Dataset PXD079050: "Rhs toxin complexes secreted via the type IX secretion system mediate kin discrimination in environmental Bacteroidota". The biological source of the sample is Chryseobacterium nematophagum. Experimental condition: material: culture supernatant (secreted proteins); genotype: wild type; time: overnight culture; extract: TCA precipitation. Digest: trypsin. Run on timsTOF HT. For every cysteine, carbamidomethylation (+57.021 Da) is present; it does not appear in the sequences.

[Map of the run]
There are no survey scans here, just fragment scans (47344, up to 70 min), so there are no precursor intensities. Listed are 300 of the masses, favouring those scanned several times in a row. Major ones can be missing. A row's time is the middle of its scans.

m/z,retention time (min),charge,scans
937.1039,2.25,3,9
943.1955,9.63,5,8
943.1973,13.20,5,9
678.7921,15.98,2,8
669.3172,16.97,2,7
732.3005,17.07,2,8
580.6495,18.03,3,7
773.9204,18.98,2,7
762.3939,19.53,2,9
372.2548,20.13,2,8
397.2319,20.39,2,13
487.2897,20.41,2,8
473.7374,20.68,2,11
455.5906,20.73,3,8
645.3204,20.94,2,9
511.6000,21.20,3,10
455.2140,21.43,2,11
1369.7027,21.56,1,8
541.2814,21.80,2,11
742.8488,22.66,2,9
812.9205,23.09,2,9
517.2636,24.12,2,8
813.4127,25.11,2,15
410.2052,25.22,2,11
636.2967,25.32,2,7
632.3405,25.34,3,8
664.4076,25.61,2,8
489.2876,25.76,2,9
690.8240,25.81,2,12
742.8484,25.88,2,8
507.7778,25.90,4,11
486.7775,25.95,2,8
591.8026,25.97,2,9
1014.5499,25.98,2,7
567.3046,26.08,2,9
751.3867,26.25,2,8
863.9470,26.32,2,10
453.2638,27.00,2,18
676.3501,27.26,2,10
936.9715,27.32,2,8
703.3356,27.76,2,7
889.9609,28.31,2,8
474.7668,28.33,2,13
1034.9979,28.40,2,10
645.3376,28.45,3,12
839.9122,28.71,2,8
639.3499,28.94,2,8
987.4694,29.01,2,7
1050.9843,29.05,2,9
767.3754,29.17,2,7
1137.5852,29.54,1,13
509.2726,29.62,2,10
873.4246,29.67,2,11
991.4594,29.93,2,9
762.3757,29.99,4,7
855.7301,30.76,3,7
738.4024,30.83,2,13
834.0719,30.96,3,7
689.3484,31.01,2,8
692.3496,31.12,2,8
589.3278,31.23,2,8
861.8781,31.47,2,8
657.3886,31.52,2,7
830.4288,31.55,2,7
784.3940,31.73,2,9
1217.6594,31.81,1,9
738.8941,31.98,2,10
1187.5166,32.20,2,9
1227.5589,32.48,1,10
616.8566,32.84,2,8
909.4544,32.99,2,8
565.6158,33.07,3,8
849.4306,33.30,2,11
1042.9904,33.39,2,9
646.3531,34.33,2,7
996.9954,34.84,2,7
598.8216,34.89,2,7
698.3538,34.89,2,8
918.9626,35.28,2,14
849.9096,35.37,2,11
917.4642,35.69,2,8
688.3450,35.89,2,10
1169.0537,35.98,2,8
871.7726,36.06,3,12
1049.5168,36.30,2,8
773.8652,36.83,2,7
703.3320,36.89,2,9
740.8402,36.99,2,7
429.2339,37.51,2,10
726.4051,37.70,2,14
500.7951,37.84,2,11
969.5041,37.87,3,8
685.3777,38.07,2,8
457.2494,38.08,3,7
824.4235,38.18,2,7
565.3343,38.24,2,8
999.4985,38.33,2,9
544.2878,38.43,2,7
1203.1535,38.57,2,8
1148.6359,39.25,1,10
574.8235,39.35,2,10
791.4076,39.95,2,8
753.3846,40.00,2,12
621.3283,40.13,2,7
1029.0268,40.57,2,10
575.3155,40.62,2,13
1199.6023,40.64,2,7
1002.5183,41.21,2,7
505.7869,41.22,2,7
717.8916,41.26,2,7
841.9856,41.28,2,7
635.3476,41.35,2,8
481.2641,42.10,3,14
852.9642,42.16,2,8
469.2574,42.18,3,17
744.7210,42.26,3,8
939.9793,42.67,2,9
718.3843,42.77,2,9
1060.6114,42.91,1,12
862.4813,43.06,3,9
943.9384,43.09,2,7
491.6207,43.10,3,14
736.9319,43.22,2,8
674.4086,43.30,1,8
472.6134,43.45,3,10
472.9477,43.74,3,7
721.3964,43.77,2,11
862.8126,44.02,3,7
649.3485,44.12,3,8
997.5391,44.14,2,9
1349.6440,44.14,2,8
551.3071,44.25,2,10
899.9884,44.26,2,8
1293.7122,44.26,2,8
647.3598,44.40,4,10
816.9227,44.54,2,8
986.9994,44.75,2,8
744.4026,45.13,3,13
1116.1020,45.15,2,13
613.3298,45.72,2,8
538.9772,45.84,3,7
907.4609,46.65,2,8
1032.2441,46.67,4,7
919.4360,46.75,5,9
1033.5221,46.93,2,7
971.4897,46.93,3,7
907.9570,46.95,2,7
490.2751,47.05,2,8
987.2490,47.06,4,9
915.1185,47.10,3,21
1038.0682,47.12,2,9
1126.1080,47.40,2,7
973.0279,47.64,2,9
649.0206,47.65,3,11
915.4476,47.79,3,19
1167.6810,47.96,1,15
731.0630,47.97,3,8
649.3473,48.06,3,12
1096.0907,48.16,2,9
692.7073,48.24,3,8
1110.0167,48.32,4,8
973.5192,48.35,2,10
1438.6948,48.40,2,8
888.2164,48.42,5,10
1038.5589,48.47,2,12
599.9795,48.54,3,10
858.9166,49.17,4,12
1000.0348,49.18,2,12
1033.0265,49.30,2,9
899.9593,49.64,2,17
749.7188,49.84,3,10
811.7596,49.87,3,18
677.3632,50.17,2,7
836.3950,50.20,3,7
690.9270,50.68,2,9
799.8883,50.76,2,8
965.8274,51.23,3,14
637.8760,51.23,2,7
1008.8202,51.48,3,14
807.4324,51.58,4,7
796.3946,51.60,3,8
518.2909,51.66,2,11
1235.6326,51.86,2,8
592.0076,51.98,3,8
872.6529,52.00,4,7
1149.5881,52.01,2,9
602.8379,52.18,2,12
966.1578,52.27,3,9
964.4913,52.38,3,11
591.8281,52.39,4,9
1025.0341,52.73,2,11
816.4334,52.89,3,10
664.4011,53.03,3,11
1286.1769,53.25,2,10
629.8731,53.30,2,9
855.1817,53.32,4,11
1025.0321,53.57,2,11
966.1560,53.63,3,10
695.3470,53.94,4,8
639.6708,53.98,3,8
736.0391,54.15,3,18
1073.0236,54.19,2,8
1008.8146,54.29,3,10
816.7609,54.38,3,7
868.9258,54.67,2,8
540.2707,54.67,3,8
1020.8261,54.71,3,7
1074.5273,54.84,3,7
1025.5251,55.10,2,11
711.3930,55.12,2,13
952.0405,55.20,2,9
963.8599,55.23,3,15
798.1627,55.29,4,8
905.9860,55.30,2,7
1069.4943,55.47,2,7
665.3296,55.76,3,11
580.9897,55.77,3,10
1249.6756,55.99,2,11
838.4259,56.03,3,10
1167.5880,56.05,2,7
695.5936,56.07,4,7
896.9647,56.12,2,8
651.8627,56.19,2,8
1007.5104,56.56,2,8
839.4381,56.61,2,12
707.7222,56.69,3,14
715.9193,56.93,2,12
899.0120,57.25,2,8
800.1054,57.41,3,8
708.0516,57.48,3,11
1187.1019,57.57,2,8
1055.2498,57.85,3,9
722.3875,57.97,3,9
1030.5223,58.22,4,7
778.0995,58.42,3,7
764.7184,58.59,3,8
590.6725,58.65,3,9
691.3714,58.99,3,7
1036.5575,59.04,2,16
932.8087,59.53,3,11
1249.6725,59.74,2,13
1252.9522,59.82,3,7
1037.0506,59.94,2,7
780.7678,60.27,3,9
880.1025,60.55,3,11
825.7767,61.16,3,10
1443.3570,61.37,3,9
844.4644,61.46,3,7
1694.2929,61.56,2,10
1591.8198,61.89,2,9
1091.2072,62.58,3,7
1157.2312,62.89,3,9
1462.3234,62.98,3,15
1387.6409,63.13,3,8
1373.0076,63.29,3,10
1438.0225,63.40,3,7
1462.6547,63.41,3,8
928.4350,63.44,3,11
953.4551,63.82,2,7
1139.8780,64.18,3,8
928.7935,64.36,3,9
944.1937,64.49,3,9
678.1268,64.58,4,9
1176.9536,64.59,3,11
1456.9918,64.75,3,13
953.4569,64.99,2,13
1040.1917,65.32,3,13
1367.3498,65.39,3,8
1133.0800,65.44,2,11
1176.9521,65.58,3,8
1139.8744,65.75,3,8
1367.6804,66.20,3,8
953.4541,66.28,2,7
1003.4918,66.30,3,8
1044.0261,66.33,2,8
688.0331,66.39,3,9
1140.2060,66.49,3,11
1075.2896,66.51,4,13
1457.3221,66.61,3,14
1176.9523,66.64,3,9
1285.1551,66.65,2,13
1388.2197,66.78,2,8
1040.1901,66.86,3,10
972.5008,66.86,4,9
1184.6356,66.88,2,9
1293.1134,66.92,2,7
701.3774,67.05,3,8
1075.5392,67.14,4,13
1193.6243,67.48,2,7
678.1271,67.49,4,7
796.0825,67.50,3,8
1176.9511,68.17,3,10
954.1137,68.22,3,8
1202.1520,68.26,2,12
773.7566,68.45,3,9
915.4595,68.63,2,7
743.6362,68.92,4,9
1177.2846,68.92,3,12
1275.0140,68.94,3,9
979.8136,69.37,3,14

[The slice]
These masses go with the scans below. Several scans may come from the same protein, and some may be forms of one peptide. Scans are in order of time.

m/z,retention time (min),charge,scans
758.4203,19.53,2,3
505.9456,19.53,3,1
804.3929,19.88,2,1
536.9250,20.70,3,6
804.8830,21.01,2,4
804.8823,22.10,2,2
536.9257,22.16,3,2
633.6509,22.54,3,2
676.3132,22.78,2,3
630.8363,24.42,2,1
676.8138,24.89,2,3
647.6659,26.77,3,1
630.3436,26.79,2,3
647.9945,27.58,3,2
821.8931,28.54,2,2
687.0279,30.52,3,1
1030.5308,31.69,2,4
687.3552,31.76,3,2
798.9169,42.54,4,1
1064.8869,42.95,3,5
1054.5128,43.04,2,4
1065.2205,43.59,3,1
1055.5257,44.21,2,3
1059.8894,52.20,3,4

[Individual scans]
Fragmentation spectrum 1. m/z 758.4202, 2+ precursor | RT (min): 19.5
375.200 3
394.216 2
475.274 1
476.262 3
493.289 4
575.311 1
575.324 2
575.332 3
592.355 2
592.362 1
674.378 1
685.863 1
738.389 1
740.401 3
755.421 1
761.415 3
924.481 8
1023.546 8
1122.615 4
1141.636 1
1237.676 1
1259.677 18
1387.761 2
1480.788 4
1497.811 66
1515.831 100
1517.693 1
Peptide matches:
1. QKHVVYSVTVNNK - 0.99
From: Uncharacterized protein (D1632_15940, A0A3M7LA08)
Fragment matches:
375.200 3 y3
394.216 2 b3
475.274 1 b4-H2O
476.262 3 b4-NH3
493.289 4 b4
575.311 1 y5
575.324 2 n/a
575.332 3 b5-NH3
592.355 2 b5
592.362 1 n/a
674.378 1 y6
685.863 1 n/a
738.389 1 b6-NH3
740.401 3 n/a
755.421 1 b6
761.415 3 y7
924.481 8 y8
1023.546 8 y9
1122.615 4 y10
1141.636 1 b10
1237.676 1 b11-H2O
1259.677 18 y11
1387.761 2 y12
1480.788 4 n/a
1497.811 66 n/a
1515.831 100 precursor
1517.693 1 n/a

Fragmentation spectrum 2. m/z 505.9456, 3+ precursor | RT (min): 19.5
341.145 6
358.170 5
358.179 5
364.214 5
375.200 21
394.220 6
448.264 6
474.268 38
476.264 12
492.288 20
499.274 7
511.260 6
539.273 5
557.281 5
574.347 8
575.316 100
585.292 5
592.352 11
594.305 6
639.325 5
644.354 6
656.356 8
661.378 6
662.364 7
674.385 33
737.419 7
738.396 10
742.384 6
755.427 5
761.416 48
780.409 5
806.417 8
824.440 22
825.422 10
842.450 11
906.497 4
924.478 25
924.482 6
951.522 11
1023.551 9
Same neutral mass as scan 1, in a different charge state and at about the same time. Shared peaks include that scan's b5, b6, y3, y5, y6, y7, y8 and y9.
Peptide matches:
1. QKHVVYSVTVNNK - 0.99
From: Uncharacterized protein (D1632_15940, A0A3M7LA08)
Fragment matches:
341.145 6 n/a
358.170 5 y3-NH3
358.179 5 n/a
364.214 5 n/a
375.200 21 y3
394.220 6 b3
448.264 6 n/a
474.268 38 y4
476.264 12 b4-NH3
492.288 20 n/a
499.274 7 n/a
511.260 6 n/a
539.273 5 n/a
557.281 5 n/a
574.347 8 b5-H2O
575.316 100 y5
585.292 5 n/a
592.352 11 b5
594.305 6 n/a
639.325 5 n/a
644.354 6 n/a
656.356 8 n/a
661.378 6 n/a
662.364 7 n/a
674.385 33 y6
737.419 7 b6-H2O
738.396 10 b6-NH3
742.384 6 n/a
755.427 5 b6
761.416 48 y7
780.409 5 n/a
806.417 8 n/a
824.440 22 b7-H2O
825.422 10 b7-NH3
842.450 11 b7
906.497 4 n/a
924.478 25 y8
924.482 6 n/a
951.522 11 n/a
1023.551 9 y9

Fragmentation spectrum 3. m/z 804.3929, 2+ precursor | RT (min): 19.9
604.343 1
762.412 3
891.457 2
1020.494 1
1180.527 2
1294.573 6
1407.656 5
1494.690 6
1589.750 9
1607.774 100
Peptide matches:
1. ISLNCEESASNKQK - 0.99
From: Uncharacterized protein (D1632_15940, A0A3M7LA08)
Fragment matches:
604.343 1 y5
762.412 3 y7
891.457 2 y8
1020.494 1 y9
1180.527 2 y10
1294.573 6 y11
1407.656 5 y12
1494.690 6 y13
1589.750 9 n/a
1607.774 100 precursor

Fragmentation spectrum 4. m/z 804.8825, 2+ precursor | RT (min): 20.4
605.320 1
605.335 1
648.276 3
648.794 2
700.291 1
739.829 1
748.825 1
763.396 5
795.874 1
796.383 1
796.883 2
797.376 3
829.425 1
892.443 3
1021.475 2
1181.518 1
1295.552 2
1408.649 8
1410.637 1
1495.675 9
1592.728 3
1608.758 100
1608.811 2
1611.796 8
Against scan 3, this peptide measures about 0.98 Da heavier. Moved by the same mass: scan 3's y5 to 605.320, y7 to 763.396, y8 to 892.443, y9 to 1021.475, y10 to 1181.518.
Peptide matches:
1. ISLNCEESASNKQ(deam)K - 0.60
2. ISLNCEESASN(deam)KQK - 0.35
Too few site-determining ions to place the modification firmly.
From: Uncharacterized protein (D1632_15940, A0A3M7LA08)
Fragment matches for the leading candidate:
605.320 1 y5
605.335 1 n/a
648.276 3 y11++
648.794 2 n/a
700.291 1 b6-NH3
739.829 1 y13-NH3++
748.825 1 n/a
763.396 5 y7
795.874 1 precursor-H2O++
796.383 1 n/a
796.883 2 n/a
797.376 3 n/a
829.425 1 n/a
892.443 3 y8
1021.475 2 y9
1181.518 1 y10
1295.552 2 y11
1408.649 8 y12
1410.637 1 n/a
1495.675 9 y13
1592.728 3 n/a
1608.758 100 precursor
1608.811 2 n/a
1611.796 8 n/a

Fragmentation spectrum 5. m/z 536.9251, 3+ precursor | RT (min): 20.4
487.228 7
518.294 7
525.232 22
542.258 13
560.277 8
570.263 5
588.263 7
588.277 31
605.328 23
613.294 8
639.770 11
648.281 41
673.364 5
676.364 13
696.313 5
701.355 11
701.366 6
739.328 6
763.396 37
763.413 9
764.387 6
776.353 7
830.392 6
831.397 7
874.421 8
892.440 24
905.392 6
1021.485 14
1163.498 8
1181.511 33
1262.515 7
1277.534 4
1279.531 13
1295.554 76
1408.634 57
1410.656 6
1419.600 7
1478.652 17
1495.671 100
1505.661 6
Compared with scan 3, this peptide measures about 0.98 Da heavier. Moved by the same mass: that scan's y5 to 605.328, y7 to 763.396, y8 to 892.440, y9 to 1021.485, y10 to 1181.511.
Peptide matches:
1. ISLNCEESASNKQ(deam)K - 0.65
2. ISLNCEESASN(deam)KQK - 0.35
Too few site-determining ions to place the modification firmly.
From: Uncharacterized protein (D1632_15940, A0A3M7LA08)
Fragment matches for the leading candidate:
487.228 7 n/a
518.294 7 y4
525.232 22 n/a
542.258 13 n/a
560.277 8 n/a
570.263 5 n/a
588.263 7 n/a
588.277 31 b5
605.328 23 y5
613.294 8 n/a
639.770 11 y11-NH3++
648.281 41 y11++
673.364 5 n/a
676.364 13 y6
696.313 5 y12-NH3++
701.355 11 n/a
701.366 6 n/a
739.328 6 y13-H2O++
763.396 37 y7
763.413 9 n/a
764.387 6 n/a
776.353 7 n/a
830.392 6 n/a
831.397 7 n/a
874.421 8 y8-H2O
892.440 24 y8
905.392 6 n/a
1021.485 14 y9
1163.498 8 y10-H2O
1181.511 33 y10
1262.515 7 n/a
1277.534 4 y11-H2O
1279.531 13 n/a
1295.554 76 y11
1408.634 57 y12
1410.656 6 n/a
1419.600 7 n/a
1478.652 17 y13-NH3
1495.671 100 y13
1505.661 6 n/a

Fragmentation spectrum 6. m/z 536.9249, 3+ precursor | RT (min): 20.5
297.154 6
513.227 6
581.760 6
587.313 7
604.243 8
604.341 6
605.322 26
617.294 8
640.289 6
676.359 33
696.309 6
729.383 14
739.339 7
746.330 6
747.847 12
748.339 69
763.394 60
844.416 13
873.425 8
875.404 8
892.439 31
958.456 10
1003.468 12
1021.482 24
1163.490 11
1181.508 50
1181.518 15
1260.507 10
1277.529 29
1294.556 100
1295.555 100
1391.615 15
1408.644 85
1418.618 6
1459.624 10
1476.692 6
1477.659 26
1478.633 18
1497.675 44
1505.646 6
Against scan 3, the neutral mass is about 0.98 Da heavier. Moved by the same mass: scan 3's y5 to 605.322, y7 to 763.394, y8 to 892.439, y9 to 1021.482, y10 to 1181.508.
Peptide matches:
1. ISLNCEESASNKQ(deam)K - 0.55
2. ISLNCEESASN(deam)KQK - 0.40
Too few site-determining ions to place the modification firmly.
From: Uncharacterized protein (D1632_15940, A0A3M7LA08)
Fragment matches for the leading candidate:
297.154 6 n/a
513.227 6 n/a
581.760 6 n/a
587.313 7 y5-H2O
604.243 8 n/a
604.341 6 n/a
605.322 26 y5
617.294 8 n/a
640.289 6 n/a
676.359 33 y6
696.309 6 y12-NH3++
729.383 14 n/a
739.339 7 y13-H2O++
746.330 6 n/a
747.847 12 n/a
748.339 69 y13++
763.394 60 y7
844.416 13 n/a
873.425 8 n/a
875.404 8 y8-NH3
892.439 31 y8
958.456 10 n/a
1003.468 12 y9-H2O
1021.482 24 y9
1163.490 11 y10-H2O
1181.508 50 y10
1181.518 15 n/a
1260.507 10 n/a
1277.529 29 y11-H2O
1294.556 100 n/a
1295.555 100 y11
1391.615 15 y12-NH3
1408.644 85 y12
1418.618 6 n/a
1459.624 10 n/a
1476.692 6 n/a
1477.659 26 y13-H2O
1478.633 18 y13-NH3
1497.675 44 n/a
1505.646 6 n/a

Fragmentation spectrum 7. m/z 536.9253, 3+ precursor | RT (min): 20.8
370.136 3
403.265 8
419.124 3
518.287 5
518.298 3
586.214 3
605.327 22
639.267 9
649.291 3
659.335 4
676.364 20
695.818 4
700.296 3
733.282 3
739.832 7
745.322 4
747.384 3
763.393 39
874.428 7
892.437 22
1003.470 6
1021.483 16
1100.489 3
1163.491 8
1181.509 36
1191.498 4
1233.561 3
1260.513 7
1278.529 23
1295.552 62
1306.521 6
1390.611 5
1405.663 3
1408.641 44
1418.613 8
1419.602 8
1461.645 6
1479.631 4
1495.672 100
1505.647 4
Compared with scan 3, the neutral mass is about 0.98 Da heavier. Moved by the same mass: scan 3's y5 to 605.327, y7 to 763.393, y8 to 892.437, y9 to 1021.483, y10 to 1181.509.
Peptide matches:
1. ISLNCEESASN(deam)KQK - 0.90
2. ISLNCEESASNKQ(deam)K - 0.10
Too few site-determining ions to place the modification firmly.
From: Uncharacterized protein (D1632_15940, A0A3M7LA08)
Fragment matches for the leading candidate:
370.136 3 n/a
403.265 8 y3
419.124 3 CEE internal
518.287 5 n/a
518.298 3 y4
586.214 3 n/a
605.327 22 y5
639.267 9 y11-H2O++
649.291 3 n/a
659.335 4 y6-NH3
676.364 20 y6
695.818 4 y12-H2O++
700.296 3 b6-NH3
733.282 3 n/a
739.832 7 y13-NH3++
745.322 4 n/a
747.384 3 n/a
763.393 39 y7
874.428 7 y8-H2O
892.437 22 y8
1003.470 6 y9-H2O
1021.483 16 y9
1100.489 3 n/a
1163.491 8 y10-H2O
1181.509 36 y10
1191.498 4 n/a
1233.561 3 n/a
1260.513 7 n/a
1278.529 23 y11-NH3
1295.552 62 y11
1306.521 6 n/a
1390.611 5 y12-H2O
1405.663 3 n/a
1408.641 44 y12
1418.613 8 n/a
1419.602 8 n/a
1461.645 6 n/a
1479.631 4 n/a
1495.672 100 y13
1505.647 4 n/a

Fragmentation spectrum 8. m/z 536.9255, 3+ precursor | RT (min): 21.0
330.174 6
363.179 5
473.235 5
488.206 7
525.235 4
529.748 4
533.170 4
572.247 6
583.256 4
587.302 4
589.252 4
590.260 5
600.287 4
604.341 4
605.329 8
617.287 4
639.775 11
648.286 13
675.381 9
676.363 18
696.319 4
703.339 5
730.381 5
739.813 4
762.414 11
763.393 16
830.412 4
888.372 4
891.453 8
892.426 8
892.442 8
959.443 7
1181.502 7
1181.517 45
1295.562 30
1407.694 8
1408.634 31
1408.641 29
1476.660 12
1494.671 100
The same precursor as scan 7 and at about the same time. A modification may sit on another residue here, which would move the fragments between the two sites. Shared peaks include scan 7's y5, y6, y7, y8, y10, y11 and y12.
Peptide matches:
1. ISLNCEESASNKQ(deam)K - 0.65
2. ISLNCEESASN(deam)KQK - 0.30
Too few site-determining ions to place the modification firmly.
From: Uncharacterized protein (D1632_15940, A0A3M7LA08)
Fragment matches for the leading candidate:
330.174 6 y6-NH3++
363.179 5 n/a
473.235 5 n/a
488.206 7 n/a
525.235 4 n/a
529.748 4 n/a
533.170 4 NCEE internal
572.247 6 n/a
583.256 4 n/a
587.302 4 n/a
589.252 4 n/a
590.260 5 n/a
600.287 4 n/a
604.341 4 n/a
605.329 8 y5
617.287 4 n/a
639.775 11 y11-NH3++
648.286 13 y11++
675.381 9 n/a
676.363 18 y6
696.319 4 y12-NH3++
703.339 5 n/a
730.381 5 n/a
739.813 4 n/a
762.414 11 n/a
763.393 16 y7
830.412 4 n/a
888.372 4 n/a
891.453 8 n/a
892.426 8 n/a
892.442 8 y8
959.443 7 n/a
1181.502 7 n/a
1181.517 45 y10
1295.562 30 y11
1407.694 8 n/a
1408.634 31 y12
1408.641 29 n/a
1476.660 12 n/a
1494.671 100 n/a

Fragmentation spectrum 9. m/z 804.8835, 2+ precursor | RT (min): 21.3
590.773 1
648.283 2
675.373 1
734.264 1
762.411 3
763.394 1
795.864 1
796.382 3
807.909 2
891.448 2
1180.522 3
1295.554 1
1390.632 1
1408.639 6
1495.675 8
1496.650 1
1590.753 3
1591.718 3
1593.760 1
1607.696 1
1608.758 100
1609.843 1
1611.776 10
The same neutral mass as scan 7, at another charge. A modification may sit on another residue here, which would move the fragments between the two sites. The peaks in common include that scan's y11, y12 and y13.
Peptide matches:
1. ISLN(deam)CEESASNKQK - 0.99
From: Uncharacterized protein (D1632_15940, A0A3M7LA08)
Fragment matches:
590.773 1 y10++
648.283 2 y11++
675.373 1 y6
734.264 1 n/a
762.411 3 y7
763.394 1 n/a
795.864 1 precursor-H2O++
796.382 3 precursor-NH3++
807.909 2 n/a
891.448 2 y8
1180.522 3 y10
1295.554 1 y11
1390.632 1 y12-H2O
1408.639 6 y12
1495.675 8 y13
1496.650 1 n/a
1590.753 3 n/a
1591.718 3 n/a
1593.760 1 n/a
1607.696 1 n/a
1608.758 100 precursor
1609.843 1 n/a
1611.776 10 n/a

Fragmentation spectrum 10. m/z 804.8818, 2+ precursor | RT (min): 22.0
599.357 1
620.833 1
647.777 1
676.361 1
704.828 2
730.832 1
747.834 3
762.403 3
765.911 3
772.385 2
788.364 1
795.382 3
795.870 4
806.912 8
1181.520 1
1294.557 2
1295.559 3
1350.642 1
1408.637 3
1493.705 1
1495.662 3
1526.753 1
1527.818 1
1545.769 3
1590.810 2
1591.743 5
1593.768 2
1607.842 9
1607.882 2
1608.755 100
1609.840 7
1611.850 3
Same precursor as scan 9. A modification may sit on another residue here, which would move the fragments between the two sites. The peaks in common include that scan's y11, y12 and y13.
Peptide matches:
1. ISLNCEESASNKQ(deam)K - 0.50
2. ISLNCEESASN(deam)KQK - 0.25
Too few site-determining ions to place the modification firmly.
From: Uncharacterized protein (D1632_15940, A0A3M7LA08), if the peptide is right
Fragment matches for the leading candidate:
599.357 1 n/a
620.833 1 n/a
647.777 1 n/a
676.361 1 y6
704.828 2 y12++
730.832 1 n/a
747.834 3 n/a
762.403 3 n/a
765.911 3 n/a
772.385 2 n/a
788.364 1 n/a
795.382 3 n/a
795.870 4 precursor-H2O++
806.912 8 n/a
1181.520 1 y10
1294.557 2 n/a
1295.559 3 y11
1350.642 1 n/a
1408.637 3 y12
1493.705 1 n/a
1495.662 3 y13
1526.753 1 n/a
1527.818 1 n/a
1545.769 3 n/a
1590.810 2 n/a
1591.743 5 n/a
1593.768 2 n/a
1607.842 9 n/a
1607.882 2 n/a
1608.755 100 precursor
1609.840 7 n/a
1611.850 3 n/a

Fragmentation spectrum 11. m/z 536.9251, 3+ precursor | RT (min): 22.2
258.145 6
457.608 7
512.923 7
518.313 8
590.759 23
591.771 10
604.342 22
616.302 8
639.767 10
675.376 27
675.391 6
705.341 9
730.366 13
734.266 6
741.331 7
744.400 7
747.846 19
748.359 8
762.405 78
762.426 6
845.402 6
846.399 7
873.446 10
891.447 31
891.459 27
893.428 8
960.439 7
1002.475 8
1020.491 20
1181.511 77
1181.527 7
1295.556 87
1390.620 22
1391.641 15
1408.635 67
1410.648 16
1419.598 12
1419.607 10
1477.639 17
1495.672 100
Peptide matches:
1. ISLNCEESASNKQK via the M+1 peak - 0.55
2. ISLN(deam)CEESASNKQK - 0.30
The 1 Da shift has two readings: isotope or deamidation.
From: Uncharacterized protein (D1632_15940, A0A3M7LA08)
Fragment matches for the leading candidate:
258.145 6 y2-NH3
457.608 7 n/a
512.923 7 n/a
518.313 8 n/a
590.759 23 y10++
591.771 10 n/a
604.342 22 y5
616.302 8 n/a
639.767 10 n/a
675.376 27 y6
675.391 6 n/a
705.341 9 n/a
730.366 13 n/a
734.266 6 n/a
741.331 7 n/a
744.400 7 y7-H2O
747.846 19 y13++
748.359 8 n/a
762.405 78 y7
762.426 6 n/a
845.402 6 n/a
846.399 7 n/a
873.446 10 y8-H2O
891.447 31 y8
891.459 27 n/a
893.428 8 n/a
960.439 7 n/a
1002.475 8 y9-H2O
1020.491 20 y9
1181.511 77 n/a
1181.527 7 n/a
1295.556 87 n/a
1390.620 22 y12-NH3
1391.641 15 n/a
1408.635 67 n/a
1410.648 16 n/a
1419.598 12 n/a
1419.607 10 n/a
1477.639 17 y13-NH3
1495.672 100 n/a

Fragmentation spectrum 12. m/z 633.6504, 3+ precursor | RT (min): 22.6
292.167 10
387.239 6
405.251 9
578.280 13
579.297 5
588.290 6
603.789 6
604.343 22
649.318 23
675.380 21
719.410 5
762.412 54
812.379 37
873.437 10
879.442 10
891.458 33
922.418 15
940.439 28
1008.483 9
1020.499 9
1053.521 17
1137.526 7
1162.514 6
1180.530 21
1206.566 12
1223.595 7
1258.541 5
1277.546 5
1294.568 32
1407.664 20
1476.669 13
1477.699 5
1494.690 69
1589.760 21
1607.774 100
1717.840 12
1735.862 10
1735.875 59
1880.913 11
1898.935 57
Against scan 3, this peptide measures about 291.16 Da heavier. The peaks in common include scan 3's y5, y7, y8, y9, y10, y11, y12 and y13.
Peptide matches:
1. YKISLNCEESASNKQK - 0.99
From: Uncharacterized protein (D1632_15940, A0A3M7LA08)
Fragment matches:
292.167 10 b2
387.239 6 b3-H2O
405.251 9 b3
578.280 13 n/a
579.297 5 y15+++
588.290 6 n/a
603.789 6 n/a
604.343 22 y5
649.318 23 n/a
675.380 21 y6
719.410 5 b6
762.412 54 y7
812.379 37 n/a
873.437 10 y8-H2O
879.442 10 b7
891.458 33 y8
922.418 15 n/a
940.439 28 n/a
1008.483 9 b8
1020.499 9 y9
1053.521 17 n/a
1137.526 7 b9
1162.514 6 y10-H2O
1180.530 21 y10
1206.566 12 n/a
1223.595 7 n/a
1258.541 5 n/a
1277.546 5 y11-NH3
1294.568 32 y11
1407.664 20 y12
1476.669 13 y13-H2O
1477.699 5 n/a
1494.690 69 y13
1589.760 21 y14-H2O
1607.774 100 y14
1717.840 12 n/a
1735.862 10 y15
1735.875 59 n/a
1880.913 11 n/a
1898.935 57 precursor

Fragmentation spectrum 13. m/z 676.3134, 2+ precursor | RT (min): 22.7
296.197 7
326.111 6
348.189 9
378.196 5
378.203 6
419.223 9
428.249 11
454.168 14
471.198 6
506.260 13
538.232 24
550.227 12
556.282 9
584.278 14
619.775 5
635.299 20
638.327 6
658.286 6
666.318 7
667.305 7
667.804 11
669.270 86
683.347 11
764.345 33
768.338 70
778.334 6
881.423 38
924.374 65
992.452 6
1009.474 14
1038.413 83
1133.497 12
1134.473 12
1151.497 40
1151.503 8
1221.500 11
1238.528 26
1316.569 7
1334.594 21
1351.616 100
Compared with scan 3, this peptide measures about 256.16 Da lighter. Shifted by that mass: that scan's y5 to 348.189 (y3 here), y7 to 506.260 (y5 here), y8 to 635.299 (y6 here), y9 to 764.345 (y7 here), y10 to 924.374 (y8 here).
Peptide matches:
1. ISLNCEESASNK - 0.99
From: Uncharacterized protein (D1632_15940, A0A3M7LA08)
Fragment matches:
296.197 7 b3-H2O
326.111 6 n/a
348.189 9 y3
378.196 5 n/a
378.203 6 n/a
419.223 9 y4
428.249 11 b4
454.168 14 y8-NH3++
471.198 6 n/a
506.260 13 y5
538.232 24 n/a
550.227 12 n/a
556.282 9 n/a
584.278 14 n/a
619.775 5 y11++
635.299 20 y6
638.327 6 n/a
658.286 6 n/a
666.318 7 n/a
667.305 7 precursor-H2O++
667.804 11 precursor-NH3++
669.270 86 n/a
683.347 11 n/a
764.345 33 y7
768.338 70 n/a
778.334 6 n/a
881.423 38 n/a
924.374 65 y8
992.452 6 n/a
1009.474 14 n/a
1038.413 83 y9
1133.497 12 y10-H2O
1134.473 12 y10-NH3
1151.497 40 y10
1151.503 8 n/a
1221.500 11 y11-NH3
1238.528 26 y11
1316.569 7 n/a
1334.594 21 n/a
1351.616 100 precursor

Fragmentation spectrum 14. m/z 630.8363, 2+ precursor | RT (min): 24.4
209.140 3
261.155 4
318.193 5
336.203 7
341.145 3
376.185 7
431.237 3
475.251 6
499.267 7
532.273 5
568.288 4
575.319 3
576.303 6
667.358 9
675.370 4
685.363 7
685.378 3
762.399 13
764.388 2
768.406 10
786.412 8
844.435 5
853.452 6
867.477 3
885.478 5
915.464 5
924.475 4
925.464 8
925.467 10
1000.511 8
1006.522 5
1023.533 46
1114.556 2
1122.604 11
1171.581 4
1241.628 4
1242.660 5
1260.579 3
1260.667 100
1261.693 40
Peptide matches:
1. HVVYSVTVN(deam)NK - 0.95
From: Uncharacterized protein (D1632_15940, A0A3M7LA08)
Fragment matches:
209.140 3 a2
261.155 4 y2
318.193 5 b3-H2O
336.203 7 b3
341.145 3 n/a
376.185 7 y3
431.237 3 n/a
475.251 6 y4
499.267 7 b4
532.273 5 n/a
568.288 4 b5-H2O
575.319 3 n/a
576.303 6 y5
667.358 9 b6-H2O
675.370 4 y6
685.363 7 b6
685.378 3 n/a
762.399 13 y7
764.388 2 n/a
768.406 10 b7-H2O
786.412 8 b7
844.435 5 n/a
853.452 6 n/a
867.477 3 b8-H2O
885.478 5 b8
915.464 5 n/a
924.475 4 n/a
925.464 8 y8
925.467 10 n/a
1000.511 8 b9
1006.522 5 y9-H2O
1023.533 46 n/a
1114.556 2 b10
1122.604 11 n/a
1171.581 4 n/a
1241.628 4 n/a
1242.660 5 n/a
1260.579 3 n/a
1260.667 100 precursor
1261.693 40 n/a

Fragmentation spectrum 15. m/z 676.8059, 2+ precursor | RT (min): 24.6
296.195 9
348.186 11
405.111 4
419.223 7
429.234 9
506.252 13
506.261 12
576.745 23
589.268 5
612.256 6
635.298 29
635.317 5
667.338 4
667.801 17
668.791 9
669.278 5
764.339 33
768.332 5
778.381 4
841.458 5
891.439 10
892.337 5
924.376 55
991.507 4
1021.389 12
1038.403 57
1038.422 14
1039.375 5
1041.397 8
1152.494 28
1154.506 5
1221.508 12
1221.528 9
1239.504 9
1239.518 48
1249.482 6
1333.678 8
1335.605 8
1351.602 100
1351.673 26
Compared with scan 13, the neutral mass is about 0.98 Da heavier. Recurring here: scan 13's y3, y4, y5, y6, y7 and y8. Shifted by that mass: scan 13's b4 to 429.234, y10 to 1152.494, y11 to 1239.518.
Peptide matches:
1. ISLN(deam)CEESASNK - 0.65
From: Uncharacterized protein (D1632_15940, A0A3M7LA08), if the peptide is right
Fragment matches:
296.195 9 b3-H2O
348.186 11 y3
405.111 4 n/a
419.223 7 y4
429.234 9 b4
506.252 13 n/a
506.261 12 y5
576.745 23 y10++
589.268 5 b5
612.256 6 n/a
635.298 29 y6
635.317 5 n/a
667.338 4 n/a
667.801 17 precursor-H2O++
668.791 9 n/a
669.278 5 n/a
764.339 33 y7
768.332 5 n/a
778.381 4 n/a
841.458 5 n/a
891.439 10 n/a
892.337 5 n/a
924.376 55 y8
991.507 4 n/a
1021.389 12 y9-H2O
1038.403 57 n/a
1038.422 14 n/a
1039.375 5 n/a
1041.397 8 n/a
1152.494 28 y10
1154.506 5 n/a
1221.508 12 y11-H2O
1221.528 9 n/a
1239.504 9 n/a
1239.518 48 y11
1249.482 6 n/a
1333.678 8 n/a
1335.605 8 n/a
1351.602 100 n/a
1351.673 26 n/a

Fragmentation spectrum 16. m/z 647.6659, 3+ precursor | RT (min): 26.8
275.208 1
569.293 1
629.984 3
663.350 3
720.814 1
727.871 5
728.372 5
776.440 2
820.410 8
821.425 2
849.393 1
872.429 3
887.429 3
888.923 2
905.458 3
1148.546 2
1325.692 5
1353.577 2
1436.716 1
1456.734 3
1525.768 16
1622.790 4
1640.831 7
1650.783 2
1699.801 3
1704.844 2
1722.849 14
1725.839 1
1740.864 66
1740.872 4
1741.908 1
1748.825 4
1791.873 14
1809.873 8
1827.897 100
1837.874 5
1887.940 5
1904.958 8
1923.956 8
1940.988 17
Peptide matches:
1. ISTNAEERYTEMQLKK - 0.99
From: Uncharacterized protein (D1632_15940, A0A3M7LA08)
Fragment matches:
275.208 1 y2
569.293 1 n/a
629.984 3 n/a
663.350 3 y10++
720.814 1 n/a
727.871 5 y11++
728.372 5 y11++ M+1
776.440 2 y6
820.410 8 y13++
821.425 2 n/a
849.393 1 n/a
872.429 3 n/a
887.429 3 n/a
888.923 2 n/a
905.458 3 n/a
1148.546 2 n/a
1325.692 5 y10
1353.577 2 n/a
1436.716 1 y11-H2O
1456.734 3 n/a
1525.768 16 y12
1622.790 4 y13-NH3
1640.831 7 n/a
1650.783 2 n/a
1699.801 3 n/a
1704.844 2 n/a
1722.849 14 y14-H2O
1725.839 1 n/a
1740.864 66 y14
1740.872 4 n/a
1741.908 1 n/a
1748.825 4 n/a
1791.873 14 n/a
1809.873 8 y15-H2O
1827.897 100 y15
1837.874 5 n/a
1887.940 5 n/a
1904.958 8 n/a
1923.956 8 n/a
1940.988 17 precursor

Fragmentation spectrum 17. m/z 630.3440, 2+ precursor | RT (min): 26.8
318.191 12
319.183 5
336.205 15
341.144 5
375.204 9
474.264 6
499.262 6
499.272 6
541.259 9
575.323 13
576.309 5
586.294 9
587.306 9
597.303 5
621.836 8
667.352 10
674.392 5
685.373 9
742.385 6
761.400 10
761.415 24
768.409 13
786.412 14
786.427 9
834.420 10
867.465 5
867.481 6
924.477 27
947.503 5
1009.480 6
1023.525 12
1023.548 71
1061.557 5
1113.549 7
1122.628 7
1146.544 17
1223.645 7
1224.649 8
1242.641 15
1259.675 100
Compared with scan 14, this peptide measures about 0.98 Da lighter. Shared peaks include scan 14's b3, b4, b6 and b7. Shifted by that mass: scan 14's b10 to 1113.549, y3 to 375.204, y4 to 474.264, y5 to 575.323, y6 to 674.392.
Peptide matches:
1. HVVYSVTVNNK - 0.99
From: Uncharacterized protein (D1632_15940, A0A3M7LA08)
Fragment matches:
318.191 12 b3-H2O
319.183 5 n/a
336.205 15 b3
341.144 5 n/a
375.204 9 y3
474.264 6 y4
499.262 6 b4
499.272 6 n/a
541.259 9 n/a
575.323 13 y5
576.309 5 n/a
586.294 9 b5
587.306 9 n/a
597.303 5 n/a
621.836 8 precursor-NH3++
667.352 10 b6-H2O
674.392 5 y6
685.373 9 b6
742.385 6 n/a
761.400 10 n/a
761.415 24 y7
768.409 13 b7-H2O
786.412 14 b7
786.427 9 n/a
834.420 10 n/a
867.465 5 b8-H2O
867.481 6 n/a
924.477 27 y8
947.503 5 n/a
1009.480 6 n/a
1023.525 12 n/a
1023.548 71 y9
1061.557 5 n/a
1113.549 7 b10
1122.628 7 y10
1146.544 17 n/a
1223.645 7 n/a
1224.649 8 n/a
1242.641 15 n/a
1259.675 100 precursor

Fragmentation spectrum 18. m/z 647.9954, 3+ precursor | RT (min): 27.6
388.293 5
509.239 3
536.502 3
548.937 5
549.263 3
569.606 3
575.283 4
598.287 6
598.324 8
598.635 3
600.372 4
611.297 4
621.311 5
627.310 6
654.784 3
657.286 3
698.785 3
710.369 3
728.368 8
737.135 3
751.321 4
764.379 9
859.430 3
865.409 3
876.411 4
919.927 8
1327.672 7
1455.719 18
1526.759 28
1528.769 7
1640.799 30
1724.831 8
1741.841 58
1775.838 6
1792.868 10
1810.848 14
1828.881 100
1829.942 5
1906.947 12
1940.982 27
Relative to scan 16, the neutral mass is about 0.99 Da heavier. Shifted by that mass, divided by the ion's charge: that scan's y11++ to 728.368, y12 to 1526.759, y14 to 1741.841, y15 to 1828.881.
Peptide matches:
1. ISTNAEERYTEMQ(deam)LKK - 0.70
From: Uncharacterized protein (D1632_15940, A0A3M7LA08), if the peptide is right
Fragment matches:
388.293 5 y3
509.239 3 n/a
536.502 3 n/a
548.937 5 n/a
549.263 3 n/a
569.606 3 n/a
575.283 4 n/a
598.287 6 b6-H2O
598.324 8 n/a
598.635 3 n/a
600.372 4 n/a
611.297 4 n/a
621.311 5 n/a
627.310 6 n/a
654.784 3 n/a
657.286 3 n/a
698.785 3 n/a
710.369 3 n/a
728.368 8 y11++
737.135 3 n/a
751.321 4 n/a
764.379 9 n/a
859.430 3 n/a
865.409 3 n/a
876.411 4 n/a
919.927 8 n/a
1327.672 7 n/a
1455.719 18 y11
1526.759 28 y12
1528.769 7 n/a
1640.799 30 y13
1724.831 8 y14-NH3
1741.841 58 y14
1775.838 6 n/a
1792.868 10 n/a
1810.848 14 n/a
1828.881 100 y15
1829.942 5 n/a
1906.947 12 n/a
1940.982 27 n/a

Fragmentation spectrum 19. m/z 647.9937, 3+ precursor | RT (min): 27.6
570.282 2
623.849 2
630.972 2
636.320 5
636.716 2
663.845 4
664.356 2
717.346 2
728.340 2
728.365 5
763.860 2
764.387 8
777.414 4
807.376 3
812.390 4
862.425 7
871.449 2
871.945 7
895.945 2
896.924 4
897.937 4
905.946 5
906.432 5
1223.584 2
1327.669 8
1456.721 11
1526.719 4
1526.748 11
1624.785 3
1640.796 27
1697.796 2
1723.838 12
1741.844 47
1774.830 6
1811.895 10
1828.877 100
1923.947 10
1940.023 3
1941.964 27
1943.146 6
Relative to scan 16, this peptide measures about 0.98 Da heavier. Moved by the same mass, divided by the ion's charge: scan 16's y6 to 777.414, y10++ to 663.845, y11++ to 728.365, y12 to 1526.748, y14 to 1741.844.
Peptide matches:
1. ISTNAEERYTEMQ(deam)LKK - 0.60
From: Uncharacterized protein (D1632_15940, A0A3M7LA08), if the peptide is right
Fragment matches:
570.282 2 n/a
623.849 2 n/a
630.972 2 n/a
636.320 5 n/a
636.716 2 n/a
663.845 4 y10++
664.356 2 n/a
717.346 2 n/a
728.340 2 n/a
728.365 5 y11++
763.860 2 n/a
764.387 8 n/a
777.414 4 y6
807.376 3 n/a
812.390 4 y13-NH3++
862.425 7 y14-H2O++
871.449 2 n/a
871.945 7 n/a
895.945 2 n/a
896.924 4 n/a
897.937 4 n/a
905.946 5 y15-H2O++
906.432 5 y15-NH3++
1223.584 2 n/a
1327.669 8 n/a
1456.721 11 n/a
1526.719 4 n/a
1526.748 11 y12
1624.785 3 n/a
1640.796 27 y13
1697.796 2 n/a
1723.838 12 y14-H2O
1741.844 47 y14
1774.830 6 n/a
1811.895 10 n/a
1828.877 100 y15
1923.947 10 n/a
1940.023 3 n/a
1941.964 27 precursor
1943.146 6 n/a

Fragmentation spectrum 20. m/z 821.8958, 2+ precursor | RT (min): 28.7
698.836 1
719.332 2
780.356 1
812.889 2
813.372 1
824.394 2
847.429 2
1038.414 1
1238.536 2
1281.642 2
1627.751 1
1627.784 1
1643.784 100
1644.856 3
Peptide matches:
1. YKISLNCEESASNK - 0.60
From: Uncharacterized protein (D1632_15940, A0A3M7LA08), if the peptide is right
Fragment matches:
698.836 1 n/a
719.332 2 n/a
780.356 1 n/a
812.889 2 precursor-H2O++
813.372 1 precursor-NH3++
824.394 2 n/a
847.429 2 n/a
1038.414 1 y9
1238.536 2 y11
1281.642 2 n/a
1627.751 1 n/a
1627.784 1 n/a
1643.784 100 n/a
1644.856 3 n/a

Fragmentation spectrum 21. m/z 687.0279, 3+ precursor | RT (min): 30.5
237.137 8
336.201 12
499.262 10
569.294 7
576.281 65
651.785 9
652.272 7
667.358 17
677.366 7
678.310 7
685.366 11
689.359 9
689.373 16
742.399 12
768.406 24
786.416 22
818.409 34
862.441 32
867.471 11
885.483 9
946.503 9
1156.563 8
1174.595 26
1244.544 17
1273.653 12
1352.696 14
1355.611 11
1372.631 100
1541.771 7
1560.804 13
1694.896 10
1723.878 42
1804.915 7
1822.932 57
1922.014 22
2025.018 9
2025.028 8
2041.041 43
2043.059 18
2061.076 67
Compared with scan 17, this peptide measures about 799.39 Da heavier. The peaks in common include scan 17's b3, b4, b6 and b7. Moved by the same mass: scan 17's y3 to 1174.595 (y10 here), y4 to 1273.653 (y11 here), y7 to 1560.804 (y14 here), y8 to 1723.878 (y15 here), y9 to 1822.932 (y16 here).
Peptide matches:
1. HVVYSVTVNNKEIPNMSK - 0.99
From: Uncharacterized protein (D1632_15940, A0A3M7LA08)
Fragment matches:
237.137 8 b2
336.201 12 b3
499.262 10 b4
569.294 7 n/a
576.281 65 y5
651.785 9 n/a
652.272 7 n/a
667.358 17 b6-H2O
677.366 7 n/a
678.310 7 n/a
685.366 11 b6
689.359 9 y6
689.373 16 n/a
742.399 12 b13++
768.406 24 b7-H2O
786.416 22 b7
818.409 34 y7
862.441 32 y15++
867.471 11 b8-H2O
885.483 9 b8
946.503 9 y8
1156.563 8 y10-H2O
1174.595 26 y10
1244.544 17 n/a
1273.653 12 y11
1352.696 14 b12-H2O
1355.611 11 n/a
1372.631 100 n/a
1541.771 7 n/a
1560.804 13 y14
1694.896 10 b15
1723.878 42 y15
1804.915 7 y16-H2O
1822.932 57 y16
1922.014 22 y17
2025.018 9 n/a
2025.028 8 n/a
2041.041 43 n/a
2043.059 18 n/a
2061.076 67 n/a

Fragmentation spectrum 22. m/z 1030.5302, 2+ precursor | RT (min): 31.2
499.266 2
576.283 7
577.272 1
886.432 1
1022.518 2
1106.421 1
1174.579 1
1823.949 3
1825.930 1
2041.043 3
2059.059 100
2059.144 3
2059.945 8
Peptide matches:
1. HVVYSVTVNNKEIPNMSK via the M+1 peak - 0.45
From: Uncharacterized protein (D1632_15940, A0A3M7LA08), if the peptide is right
Fragment matches:
499.266 2 b4
576.283 7 y5
577.272 1 n/a
886.432 1 n/a
1022.518 2 n/a
1106.421 1 n/a
1174.579 1 y10
1823.949 3 n/a
1825.930 1 b16
2041.043 3 n/a
2059.059 100 precursor
2059.144 3 n/a
2059.945 8 n/a

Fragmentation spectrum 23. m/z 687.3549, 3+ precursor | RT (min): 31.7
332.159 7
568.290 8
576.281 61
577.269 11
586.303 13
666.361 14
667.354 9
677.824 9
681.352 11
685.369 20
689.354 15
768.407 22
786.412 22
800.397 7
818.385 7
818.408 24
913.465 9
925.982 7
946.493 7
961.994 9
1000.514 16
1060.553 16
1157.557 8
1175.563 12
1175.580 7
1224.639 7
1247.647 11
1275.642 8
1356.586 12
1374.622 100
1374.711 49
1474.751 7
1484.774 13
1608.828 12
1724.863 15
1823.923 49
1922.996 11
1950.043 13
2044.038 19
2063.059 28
Relative to scan 21, this peptide measures about 0.98 Da heavier. Shared peaks include scan 21's b6, b7, y5, y6, y7 and y8. Moved by the same mass: scan 21's y10 to 1175.580, y15 to 1724.863, y16 to 1823.923, y17 to 1922.996.
Peptide matches:
1. HVVYSVTVN(deam)NKEIPNMSK - 0.98
From: Uncharacterized protein (D1632_15940, A0A3M7LA08)
Fragment matches:
332.159 7 n/a
568.290 8 b5-H2O
576.281 61 y5
577.269 11 n/a
586.303 13 b5
666.361 14 n/a
667.354 9 b6-H2O
677.824 9 b12-NH3++
681.352 11 precursor-H2O+++
685.369 20 b6
689.354 15 y6
768.407 22 b7-H2O
786.412 22 b7
800.397 7 y7-H2O
818.385 7 n/a
818.408 24 y7
913.465 9 n/a
925.982 7 n/a
946.493 7 y8
961.994 9 y17++
1000.514 16 b9
1060.553 16 y9
1157.557 8 y10-H2O
1175.563 12 n/a
1175.580 7 y10
1224.639 7 b11-H2O
1247.647 11 n/a
1275.642 8 n/a
1356.586 12 n/a
1374.622 100 n/a
1374.711 49 n/a
1474.751 7 y13
1484.774 13 b13
1608.828 12 n/a
1724.863 15 y15
1823.923 49 y16
1922.996 11 y17
1950.043 13 n/a
2044.038 19 n/a
2063.059 28 n/a

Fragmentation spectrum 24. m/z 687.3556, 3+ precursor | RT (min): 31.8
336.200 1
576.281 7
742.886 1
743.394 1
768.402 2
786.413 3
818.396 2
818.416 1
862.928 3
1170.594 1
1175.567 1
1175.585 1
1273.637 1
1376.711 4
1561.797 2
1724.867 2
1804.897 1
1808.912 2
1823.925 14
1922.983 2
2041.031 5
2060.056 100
Peptide matches:
1. HVVYSVTVN(deam)NKEIPNMSK - 0.45
2. HVVYSVTVNN(deam)KEIPNMSK - 0.45
Too few site-determining ions to place the modification firmly.
From: Uncharacterized protein (D1632_15940, A0A3M7LA08)
Fragment matches for the leading candidate:
336.200 1 b3
576.281 7 y5
742.886 1 b13++
743.394 1 b13++ M+1
768.402 2 b7-H2O
786.413 3 b7
818.396 2 n/a
818.416 1 y7
862.928 3 y15++
1170.594 1 n/a
1175.567 1 y10
1175.585 1 n/a
1273.637 1 n/a
1376.711 4 n/a
1561.797 2 y14
1724.867 2 y15
1804.897 1 n/a
1808.912 2 b16-H2O
1823.925 14 y16
1922.983 2 y17
2041.031 5 n/a
2060.056 100 precursor

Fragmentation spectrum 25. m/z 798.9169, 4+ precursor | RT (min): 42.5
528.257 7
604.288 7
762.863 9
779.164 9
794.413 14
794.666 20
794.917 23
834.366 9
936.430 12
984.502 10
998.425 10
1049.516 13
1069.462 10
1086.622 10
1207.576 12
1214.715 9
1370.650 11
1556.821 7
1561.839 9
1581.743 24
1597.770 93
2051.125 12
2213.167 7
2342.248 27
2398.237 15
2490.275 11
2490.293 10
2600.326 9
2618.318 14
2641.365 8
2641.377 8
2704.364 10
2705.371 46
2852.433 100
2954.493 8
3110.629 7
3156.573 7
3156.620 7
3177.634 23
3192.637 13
Peptide matches:
1. QLVFSEM(ox)GAYATHNVSNIKLENNSIIVGK - 0.90
From: Uncharacterized protein (D1632_15940, A0A3M7LA08)
Fragment matches:
528.257 7 n/a
604.288 7 n/a
762.863 9 n/a
779.164 9 n/a
794.413 14 precursor-H2O++++
794.666 20 precursor-NH3++++
794.917 23 precursor-NH3++++ M+1
834.366 9 b7-NH3
936.430 12 n/a
984.502 10 y27+++
998.425 10 n/a
1049.516 13 n/a
1069.462 10 n/a
1086.622 10 y10
1207.576 12 n/a
1214.715 9 y11
1370.650 11 n/a
1556.821 7 n/a
1561.839 9 n/a
1581.743 24 n/a
1597.770 93 n/a
2051.125 12 y19
2213.167 7 n/a
2342.248 27 y22
2398.237 15 n/a
2490.275 11 n/a
2490.293 10 n/a
2600.326 9 y24-H2O
2618.318 14 y24
2641.365 8 y25-CH4SO
2641.377 8 n/a
2704.364 10 n/a
2705.371 46 y25
2852.433 100 y26
2954.493 8 n/a
3110.629 7 n/a
3156.573 7 n/a
3156.620 7 n/a
3177.634 23 n/a
3192.637 13 precursor

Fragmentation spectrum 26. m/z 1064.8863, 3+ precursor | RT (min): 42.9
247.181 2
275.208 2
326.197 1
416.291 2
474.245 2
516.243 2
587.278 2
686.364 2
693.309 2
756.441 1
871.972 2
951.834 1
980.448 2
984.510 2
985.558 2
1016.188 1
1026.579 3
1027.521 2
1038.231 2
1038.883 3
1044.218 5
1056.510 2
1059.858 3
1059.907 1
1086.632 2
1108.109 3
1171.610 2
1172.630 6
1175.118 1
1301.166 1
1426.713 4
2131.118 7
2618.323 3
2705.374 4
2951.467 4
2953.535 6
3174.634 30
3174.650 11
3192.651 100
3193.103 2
The same neutral mass as scan 25, at another charge and at about the same time. The peaks in common include that scan's y10, y24 and y25.
Peptide matches:
1. QLVFSEM(ox)GAYATHNVSNIKLENNSIIVGK - 0.90
From: Uncharacterized protein (D1632_15940, A0A3M7LA08)
Fragment matches:
247.181 2 n/a
275.208 2 n/a
326.197 1 n/a
416.291 2 y4
474.245 2 n/a
516.243 2 n/a
587.278 2 n/a
686.364 2 b6-H2O
693.309 2 n/a
756.441 1 n/a
871.972 2 n/a
951.834 1 n/a
980.448 2 n/a
984.510 2 n/a
985.558 2 n/a
1016.188 1 n/a
1026.579 3 n/a
1027.521 2 n/a
1038.231 2 n/a
1038.883 3 n/a
1044.218 5 n/a
1056.510 2 n/a
1059.858 3 n/a
1059.907 1 n/a
1086.632 2 y10
1108.109 3 n/a
1171.610 2 y22++
1172.630 6 n/a
1175.118 1 n/a
1301.166 1 y24-NH3++
1426.713 4 y26++
2131.118 7 n/a
2618.323 3 y24
2705.374 4 y25
2951.467 4 y27
2953.535 6 n/a
3174.634 30 n/a
3174.650 11 n/a
3192.651 100 precursor
3193.103 2 n/a

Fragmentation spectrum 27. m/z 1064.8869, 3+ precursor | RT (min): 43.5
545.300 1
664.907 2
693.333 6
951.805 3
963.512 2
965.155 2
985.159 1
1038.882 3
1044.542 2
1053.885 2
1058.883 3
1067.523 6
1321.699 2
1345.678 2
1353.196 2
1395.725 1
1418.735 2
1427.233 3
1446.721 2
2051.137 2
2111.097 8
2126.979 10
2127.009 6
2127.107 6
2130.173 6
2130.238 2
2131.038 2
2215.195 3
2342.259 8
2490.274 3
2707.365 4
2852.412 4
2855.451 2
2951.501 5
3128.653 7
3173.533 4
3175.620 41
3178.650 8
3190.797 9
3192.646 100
Same neutral mass as scan 25, in a different charge state. Recurring here: that scan's y19, y22 and y26.
Peptide matches:
1. QLVFSEM(ox)GAYATHNVSNIKLENNSIIVGK - 0.60
From: Uncharacterized protein (D1632_15940, A0A3M7LA08), if the peptide is right
Fragment matches:
545.300 1 n/a
664.907 2 n/a
693.333 6 n/a
951.805 3 n/a
963.512 2 n/a
965.155 2 n/a
985.159 1 n/a
1038.882 3 n/a
1044.542 2 n/a
1053.885 2 n/a
1058.883 3 precursor-H2O+++
1067.523 6 n/a
1321.699 2 n/a
1345.678 2 n/a
1353.196 2 y25++
1395.725 1 n/a
1418.735 2 n/a
1427.233 3 n/a
1446.721 2 n/a
2051.137 2 y19
2111.097 8 n/a
2126.979 10 n/a
2127.009 6 n/a
2127.107 6 n/a
2130.173 6 n/a
2130.238 2 n/a
2131.038 2 n/a
2215.195 3 n/a
2342.259 8 y22
2490.274 3 n/a
2707.365 4 n/a
2852.412 4 y26
2855.451 2 n/a
2951.501 5 y27
3128.653 7 n/a
3173.533 4 n/a
3175.620 41 n/a
3178.650 8 n/a
3190.797 9 n/a
3192.646 100 precursor

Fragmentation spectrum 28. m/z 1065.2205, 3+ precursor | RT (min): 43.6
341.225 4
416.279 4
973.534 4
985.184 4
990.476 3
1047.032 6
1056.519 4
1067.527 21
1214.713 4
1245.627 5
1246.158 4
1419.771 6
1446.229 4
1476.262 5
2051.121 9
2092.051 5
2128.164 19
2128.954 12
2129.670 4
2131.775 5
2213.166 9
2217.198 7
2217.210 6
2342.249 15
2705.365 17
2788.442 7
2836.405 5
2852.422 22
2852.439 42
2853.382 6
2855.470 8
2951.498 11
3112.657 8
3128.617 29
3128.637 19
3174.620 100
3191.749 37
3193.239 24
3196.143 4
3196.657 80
Peptide matches:
1. QLVFSEM(ox)GAYATHNVSNIKLENNSIIVGK via the M+1 peak - 0.85
From: Uncharacterized protein (D1632_15940, A0A3M7LA08)
Fragment matches:
341.225 4 n/a
416.279 4 n/a
973.534 4 y9
985.184 4 n/a
990.476 3 n/a
1047.032 6 n/a
1056.519 4 n/a
1067.527 21 n/a
1214.713 4 y11
1245.627 5 n/a
1246.158 4 n/a
1419.771 6 n/a
1446.229 4 n/a
1476.262 5 y27++
2051.121 9 y19
2092.051 5 n/a
2128.164 19 n/a
2128.954 12 n/a
2129.670 4 n/a
2131.775 5 n/a
2213.166 9 n/a
2217.198 7 n/a
2217.210 6 n/a
2342.249 15 y22
2705.365 17 y25
2788.442 7 y26-CH4SO
2836.405 5 n/a
2852.422 22 y26
2852.439 42 n/a
2853.382 6 n/a
2855.470 8 n/a
2951.498 11 y27
3112.657 8 n/a
3128.617 29 n/a
3128.637 19 n/a
3174.620 100 n/a
3191.749 37 n/a
3193.239 24 n/a
3196.143 4 n/a
3196.657 80 n/a

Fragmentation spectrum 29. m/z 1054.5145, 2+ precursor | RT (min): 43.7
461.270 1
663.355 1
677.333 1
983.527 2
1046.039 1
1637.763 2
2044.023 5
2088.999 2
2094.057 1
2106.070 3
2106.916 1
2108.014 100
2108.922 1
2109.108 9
Peptide matches:
1. (pyro)-QLVFSEM(ox)GAYATHNVSNIK - 0.60
From: Uncharacterized protein (D1632_15940, A0A3M7LA08), if the peptide is right
Fragment matches:
461.270 1 y4
663.355 1 n/a
677.333 1 n/a
983.527 2 y9
1046.039 1 n/a
1637.763 2 y15
2044.023 5 n/a
2088.999 2 n/a
2094.057 1 n/a
2106.070 3 n/a
2106.916 1 n/a
2108.014 100 precursor
2108.922 1 n/a
2109.108 9 n/a

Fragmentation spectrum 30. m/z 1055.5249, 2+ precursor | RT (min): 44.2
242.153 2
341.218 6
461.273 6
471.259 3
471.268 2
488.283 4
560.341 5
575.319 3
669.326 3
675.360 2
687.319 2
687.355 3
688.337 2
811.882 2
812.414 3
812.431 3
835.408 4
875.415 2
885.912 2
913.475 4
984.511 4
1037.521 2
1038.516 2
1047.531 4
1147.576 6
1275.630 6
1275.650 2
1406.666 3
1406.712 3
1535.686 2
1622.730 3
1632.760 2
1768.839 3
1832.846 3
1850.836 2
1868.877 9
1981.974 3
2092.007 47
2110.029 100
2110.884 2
Peptide matches:
1. QLVFSEMGAYATHN(deam)VSNIK - 0.99
From: Uncharacterized protein (D1632_15940, A0A3M7LA08)
Fragment matches:
242.153 2 b2
341.218 6 b3
461.273 6 y4
471.259 3 b4-NH3
471.268 2 n/a
488.283 4 b4
560.341 5 y5
575.319 3 b5
669.326 3 n/a
675.360 2 y6
687.319 2 n/a
687.355 3 n/a
688.337 2 n/a
811.882 2 y15++
812.414 3 n/a
812.431 3 y7
835.408 4 b7
875.415 2 n/a
885.912 2 n/a
913.475 4 y8
984.511 4 y9
1037.521 2 n/a
1038.516 2 n/a
1047.531 4 n/a
1147.576 6 y10
1275.630 6 y12
1275.650 2 n/a
1406.666 3 y13
1406.712 3 n/a
1535.686 2 y14
1622.730 3 y15
1632.760 2 b15-NH3
1768.839 3 n/a
1832.846 3 b17-H2O
1850.836 2 b17
1868.877 9 y17
1981.974 3 y18
2092.007 47 n/a
2110.029 100 precursor
2110.884 2 n/a

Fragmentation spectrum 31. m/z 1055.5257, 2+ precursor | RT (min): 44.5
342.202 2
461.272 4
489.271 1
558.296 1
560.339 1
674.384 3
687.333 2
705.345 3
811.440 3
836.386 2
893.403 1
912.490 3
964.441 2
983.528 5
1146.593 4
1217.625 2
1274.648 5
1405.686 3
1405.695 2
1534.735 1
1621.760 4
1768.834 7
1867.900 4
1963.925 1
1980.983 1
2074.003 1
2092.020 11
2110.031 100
Peptide matches:
1. Q(deam)LVFSEMGAYATHNVSNIK - 0.99
From: Uncharacterized protein (D1632_15940, A0A3M7LA08)
Fragment matches:
342.202 2 b3
461.272 4 y4
489.271 1 b4
558.296 1 b5-H2O
560.339 1 y5
674.384 3 y6
687.333 2 b6-H2O
705.345 3 b6
811.440 3 y7
836.386 2 b7
893.403 1 b8
912.490 3 y8
964.441 2 b9
983.528 5 y9
1146.593 4 y10
1217.625 2 y11
1274.648 5 y12
1405.686 3 y13
1405.695 2 n/a
1534.735 1 y14
1621.760 4 y15
1768.834 7 y16
1867.900 4 y17
1963.925 1 b18
1980.983 1 y18
2074.003 1 n/a
2092.020 11 n/a
2110.031 100 precursor

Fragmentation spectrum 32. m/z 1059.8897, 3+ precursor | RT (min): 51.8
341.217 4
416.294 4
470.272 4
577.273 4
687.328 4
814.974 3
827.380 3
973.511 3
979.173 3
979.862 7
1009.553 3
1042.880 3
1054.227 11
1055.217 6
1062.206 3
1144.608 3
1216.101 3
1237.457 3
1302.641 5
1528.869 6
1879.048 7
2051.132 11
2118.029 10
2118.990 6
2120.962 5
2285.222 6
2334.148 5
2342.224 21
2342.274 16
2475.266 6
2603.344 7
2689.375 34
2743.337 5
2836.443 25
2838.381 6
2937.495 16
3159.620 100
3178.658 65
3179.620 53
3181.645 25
Peptide matches:
1. QLVFSEMGAYATHNVSNIKLENNSIIVGK via the M+1 peak - 0.90
From: Uncharacterized protein (D1632_15940, A0A3M7LA08)
Fragment matches:
341.217 4 b3
416.294 4 y4
470.272 4 b4-H2O
577.273 4 n/a
687.328 4 b6-NH3
814.974 3 n/a
827.380 3 n/a
973.511 3 n/a
979.173 3 y27+++
979.862 7 n/a
1009.553 3 n/a
1042.880 3 n/a
1054.227 11 n/a
1055.217 6 n/a
1062.206 3 n/a
1144.608 3 n/a
1216.101 3 n/a
1237.457 3 n/a
1302.641 5 n/a
1528.869 6 y14
1879.048 7 y17
2051.132 11 y19
2118.029 10 n/a
2118.990 6 n/a
2120.962 5 n/a
2285.222 6 y21
2334.148 5 n/a
2342.224 21 y22
2342.274 16 n/a
2475.266 6 n/a
2603.344 7 n/a
2689.375 34 y25
2743.337 5 b25-H2O
2836.443 25 y26
2838.381 6 n/a
2937.495 16 n/a
3159.620 100 n/a
3178.658 65 n/a
3179.620 53 n/a
3181.645 25 n/a

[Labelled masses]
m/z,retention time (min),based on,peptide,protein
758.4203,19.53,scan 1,QKHVVYSVTVNNK,Uncharacterized protein (A0A3M7LA08)
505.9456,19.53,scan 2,QKHVVYSVTVNNK,Uncharacterized protein (A0A3M7LA08)
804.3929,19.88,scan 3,ISLNCEESASNKQK,Uncharacterized protein (A0A3M7LA08)
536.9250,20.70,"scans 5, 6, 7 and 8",ISLNCEESASN(deam)KQK (site uncertain),Uncharacterized protein (A0A3M7LA08)
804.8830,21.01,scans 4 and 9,ISLN(deam)CEESASNKQK,Uncharacterized protein (A0A3M7LA08)
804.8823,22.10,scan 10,ISLNCEESASNKQ(deam)K (uncertain),"Uncharacterized protein (A0A3M7LA08), if the peptide is right"
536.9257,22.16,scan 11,ISLNCEESASNKQK via the M+1 peak (uncertain),Uncharacterized protein (A0A3M7LA08)
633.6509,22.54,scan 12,YKISLNCEESASNKQK,Uncharacterized protein (A0A3M7LA08)
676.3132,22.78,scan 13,ISLNCEESASNK,Uncharacterized protein (A0A3M7LA08)
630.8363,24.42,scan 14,HVVYSVTVN(deam)NK,Uncharacterized protein (A0A3M7LA08)
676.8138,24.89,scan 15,ISLN(deam)CEESASNK (uncertain),"Uncharacterized protein (A0A3M7LA08), if the peptide is right"
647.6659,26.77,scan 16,ISTNAEERYTEMQLKK,Uncharacterized protein (A0A3M7LA08)
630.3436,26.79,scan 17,HVVYSVTVNNK,Uncharacterized protein (A0A3M7LA08)
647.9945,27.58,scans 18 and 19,ISTNAEERYTEMQ(deam)LKK (uncertain),"Uncharacterized protein (A0A3M7LA08), if the peptide is right"
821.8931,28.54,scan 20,YKISLNCEESASNK (uncertain),"Uncharacterized protein (A0A3M7LA08), if the peptide is right"
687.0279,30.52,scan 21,HVVYSVTVNNKEIPNMSK,Uncharacterized protein (A0A3M7LA08)
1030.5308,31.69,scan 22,HVVYSVTVNNKEIPNMSK via the M+1 peak (only a guess),"Uncharacterized protein (A0A3M7LA08), if the peptide is right"
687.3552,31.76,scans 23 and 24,HVVYSVTVN(deam)NKEIPNMSK,Uncharacterized protein (A0A3M7LA08)
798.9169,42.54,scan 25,QLVFSEM(ox)GAYATHNVSNIKLENNSIIVGK,Uncharacterized protein (A0A3M7LA08)
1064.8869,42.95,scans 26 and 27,QLVFSEM(ox)GAYATHNVSNIKLENNSIIVGK,Uncharacterized protein (A0A3M7LA08)
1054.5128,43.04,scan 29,(pyro)-QLVFSEM(ox)GAYATHNVSNIK (uncertain),"Uncharacterized protein (A0A3M7LA08), if the peptide is right"
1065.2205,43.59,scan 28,QLVFSEM(ox)GAYATHNVSNIKLENNSIIVGK via the M+1 peak,Uncharacterized protein (A0A3M7LA08)
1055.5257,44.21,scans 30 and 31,Q(deam)LVFSEMGAYATHNVSNIK,Uncharacterized protein (A0A3M7LA08)
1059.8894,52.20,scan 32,QLVFSEMGAYATHNVSNIKLENNSIIVGK via the M+1 peak,Uncharacterized protein (A0A3M7LA08)

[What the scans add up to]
- Scans 1, 2, 3, 4, 5, 6, 7, 8, 9, 11, 12, 13, 14, 16, 17, 21, 23, 24, 25, 26, 28, 30, 31 and 32: 9 peptides of Uncharacterized protein (D1632_15940, A0A3M7LA08). These scans cover residues 50-78 and 82-131 of its 161 residues. Scans 10, 15, 18, 19, 20, 22, 27 and 29 may belong here too.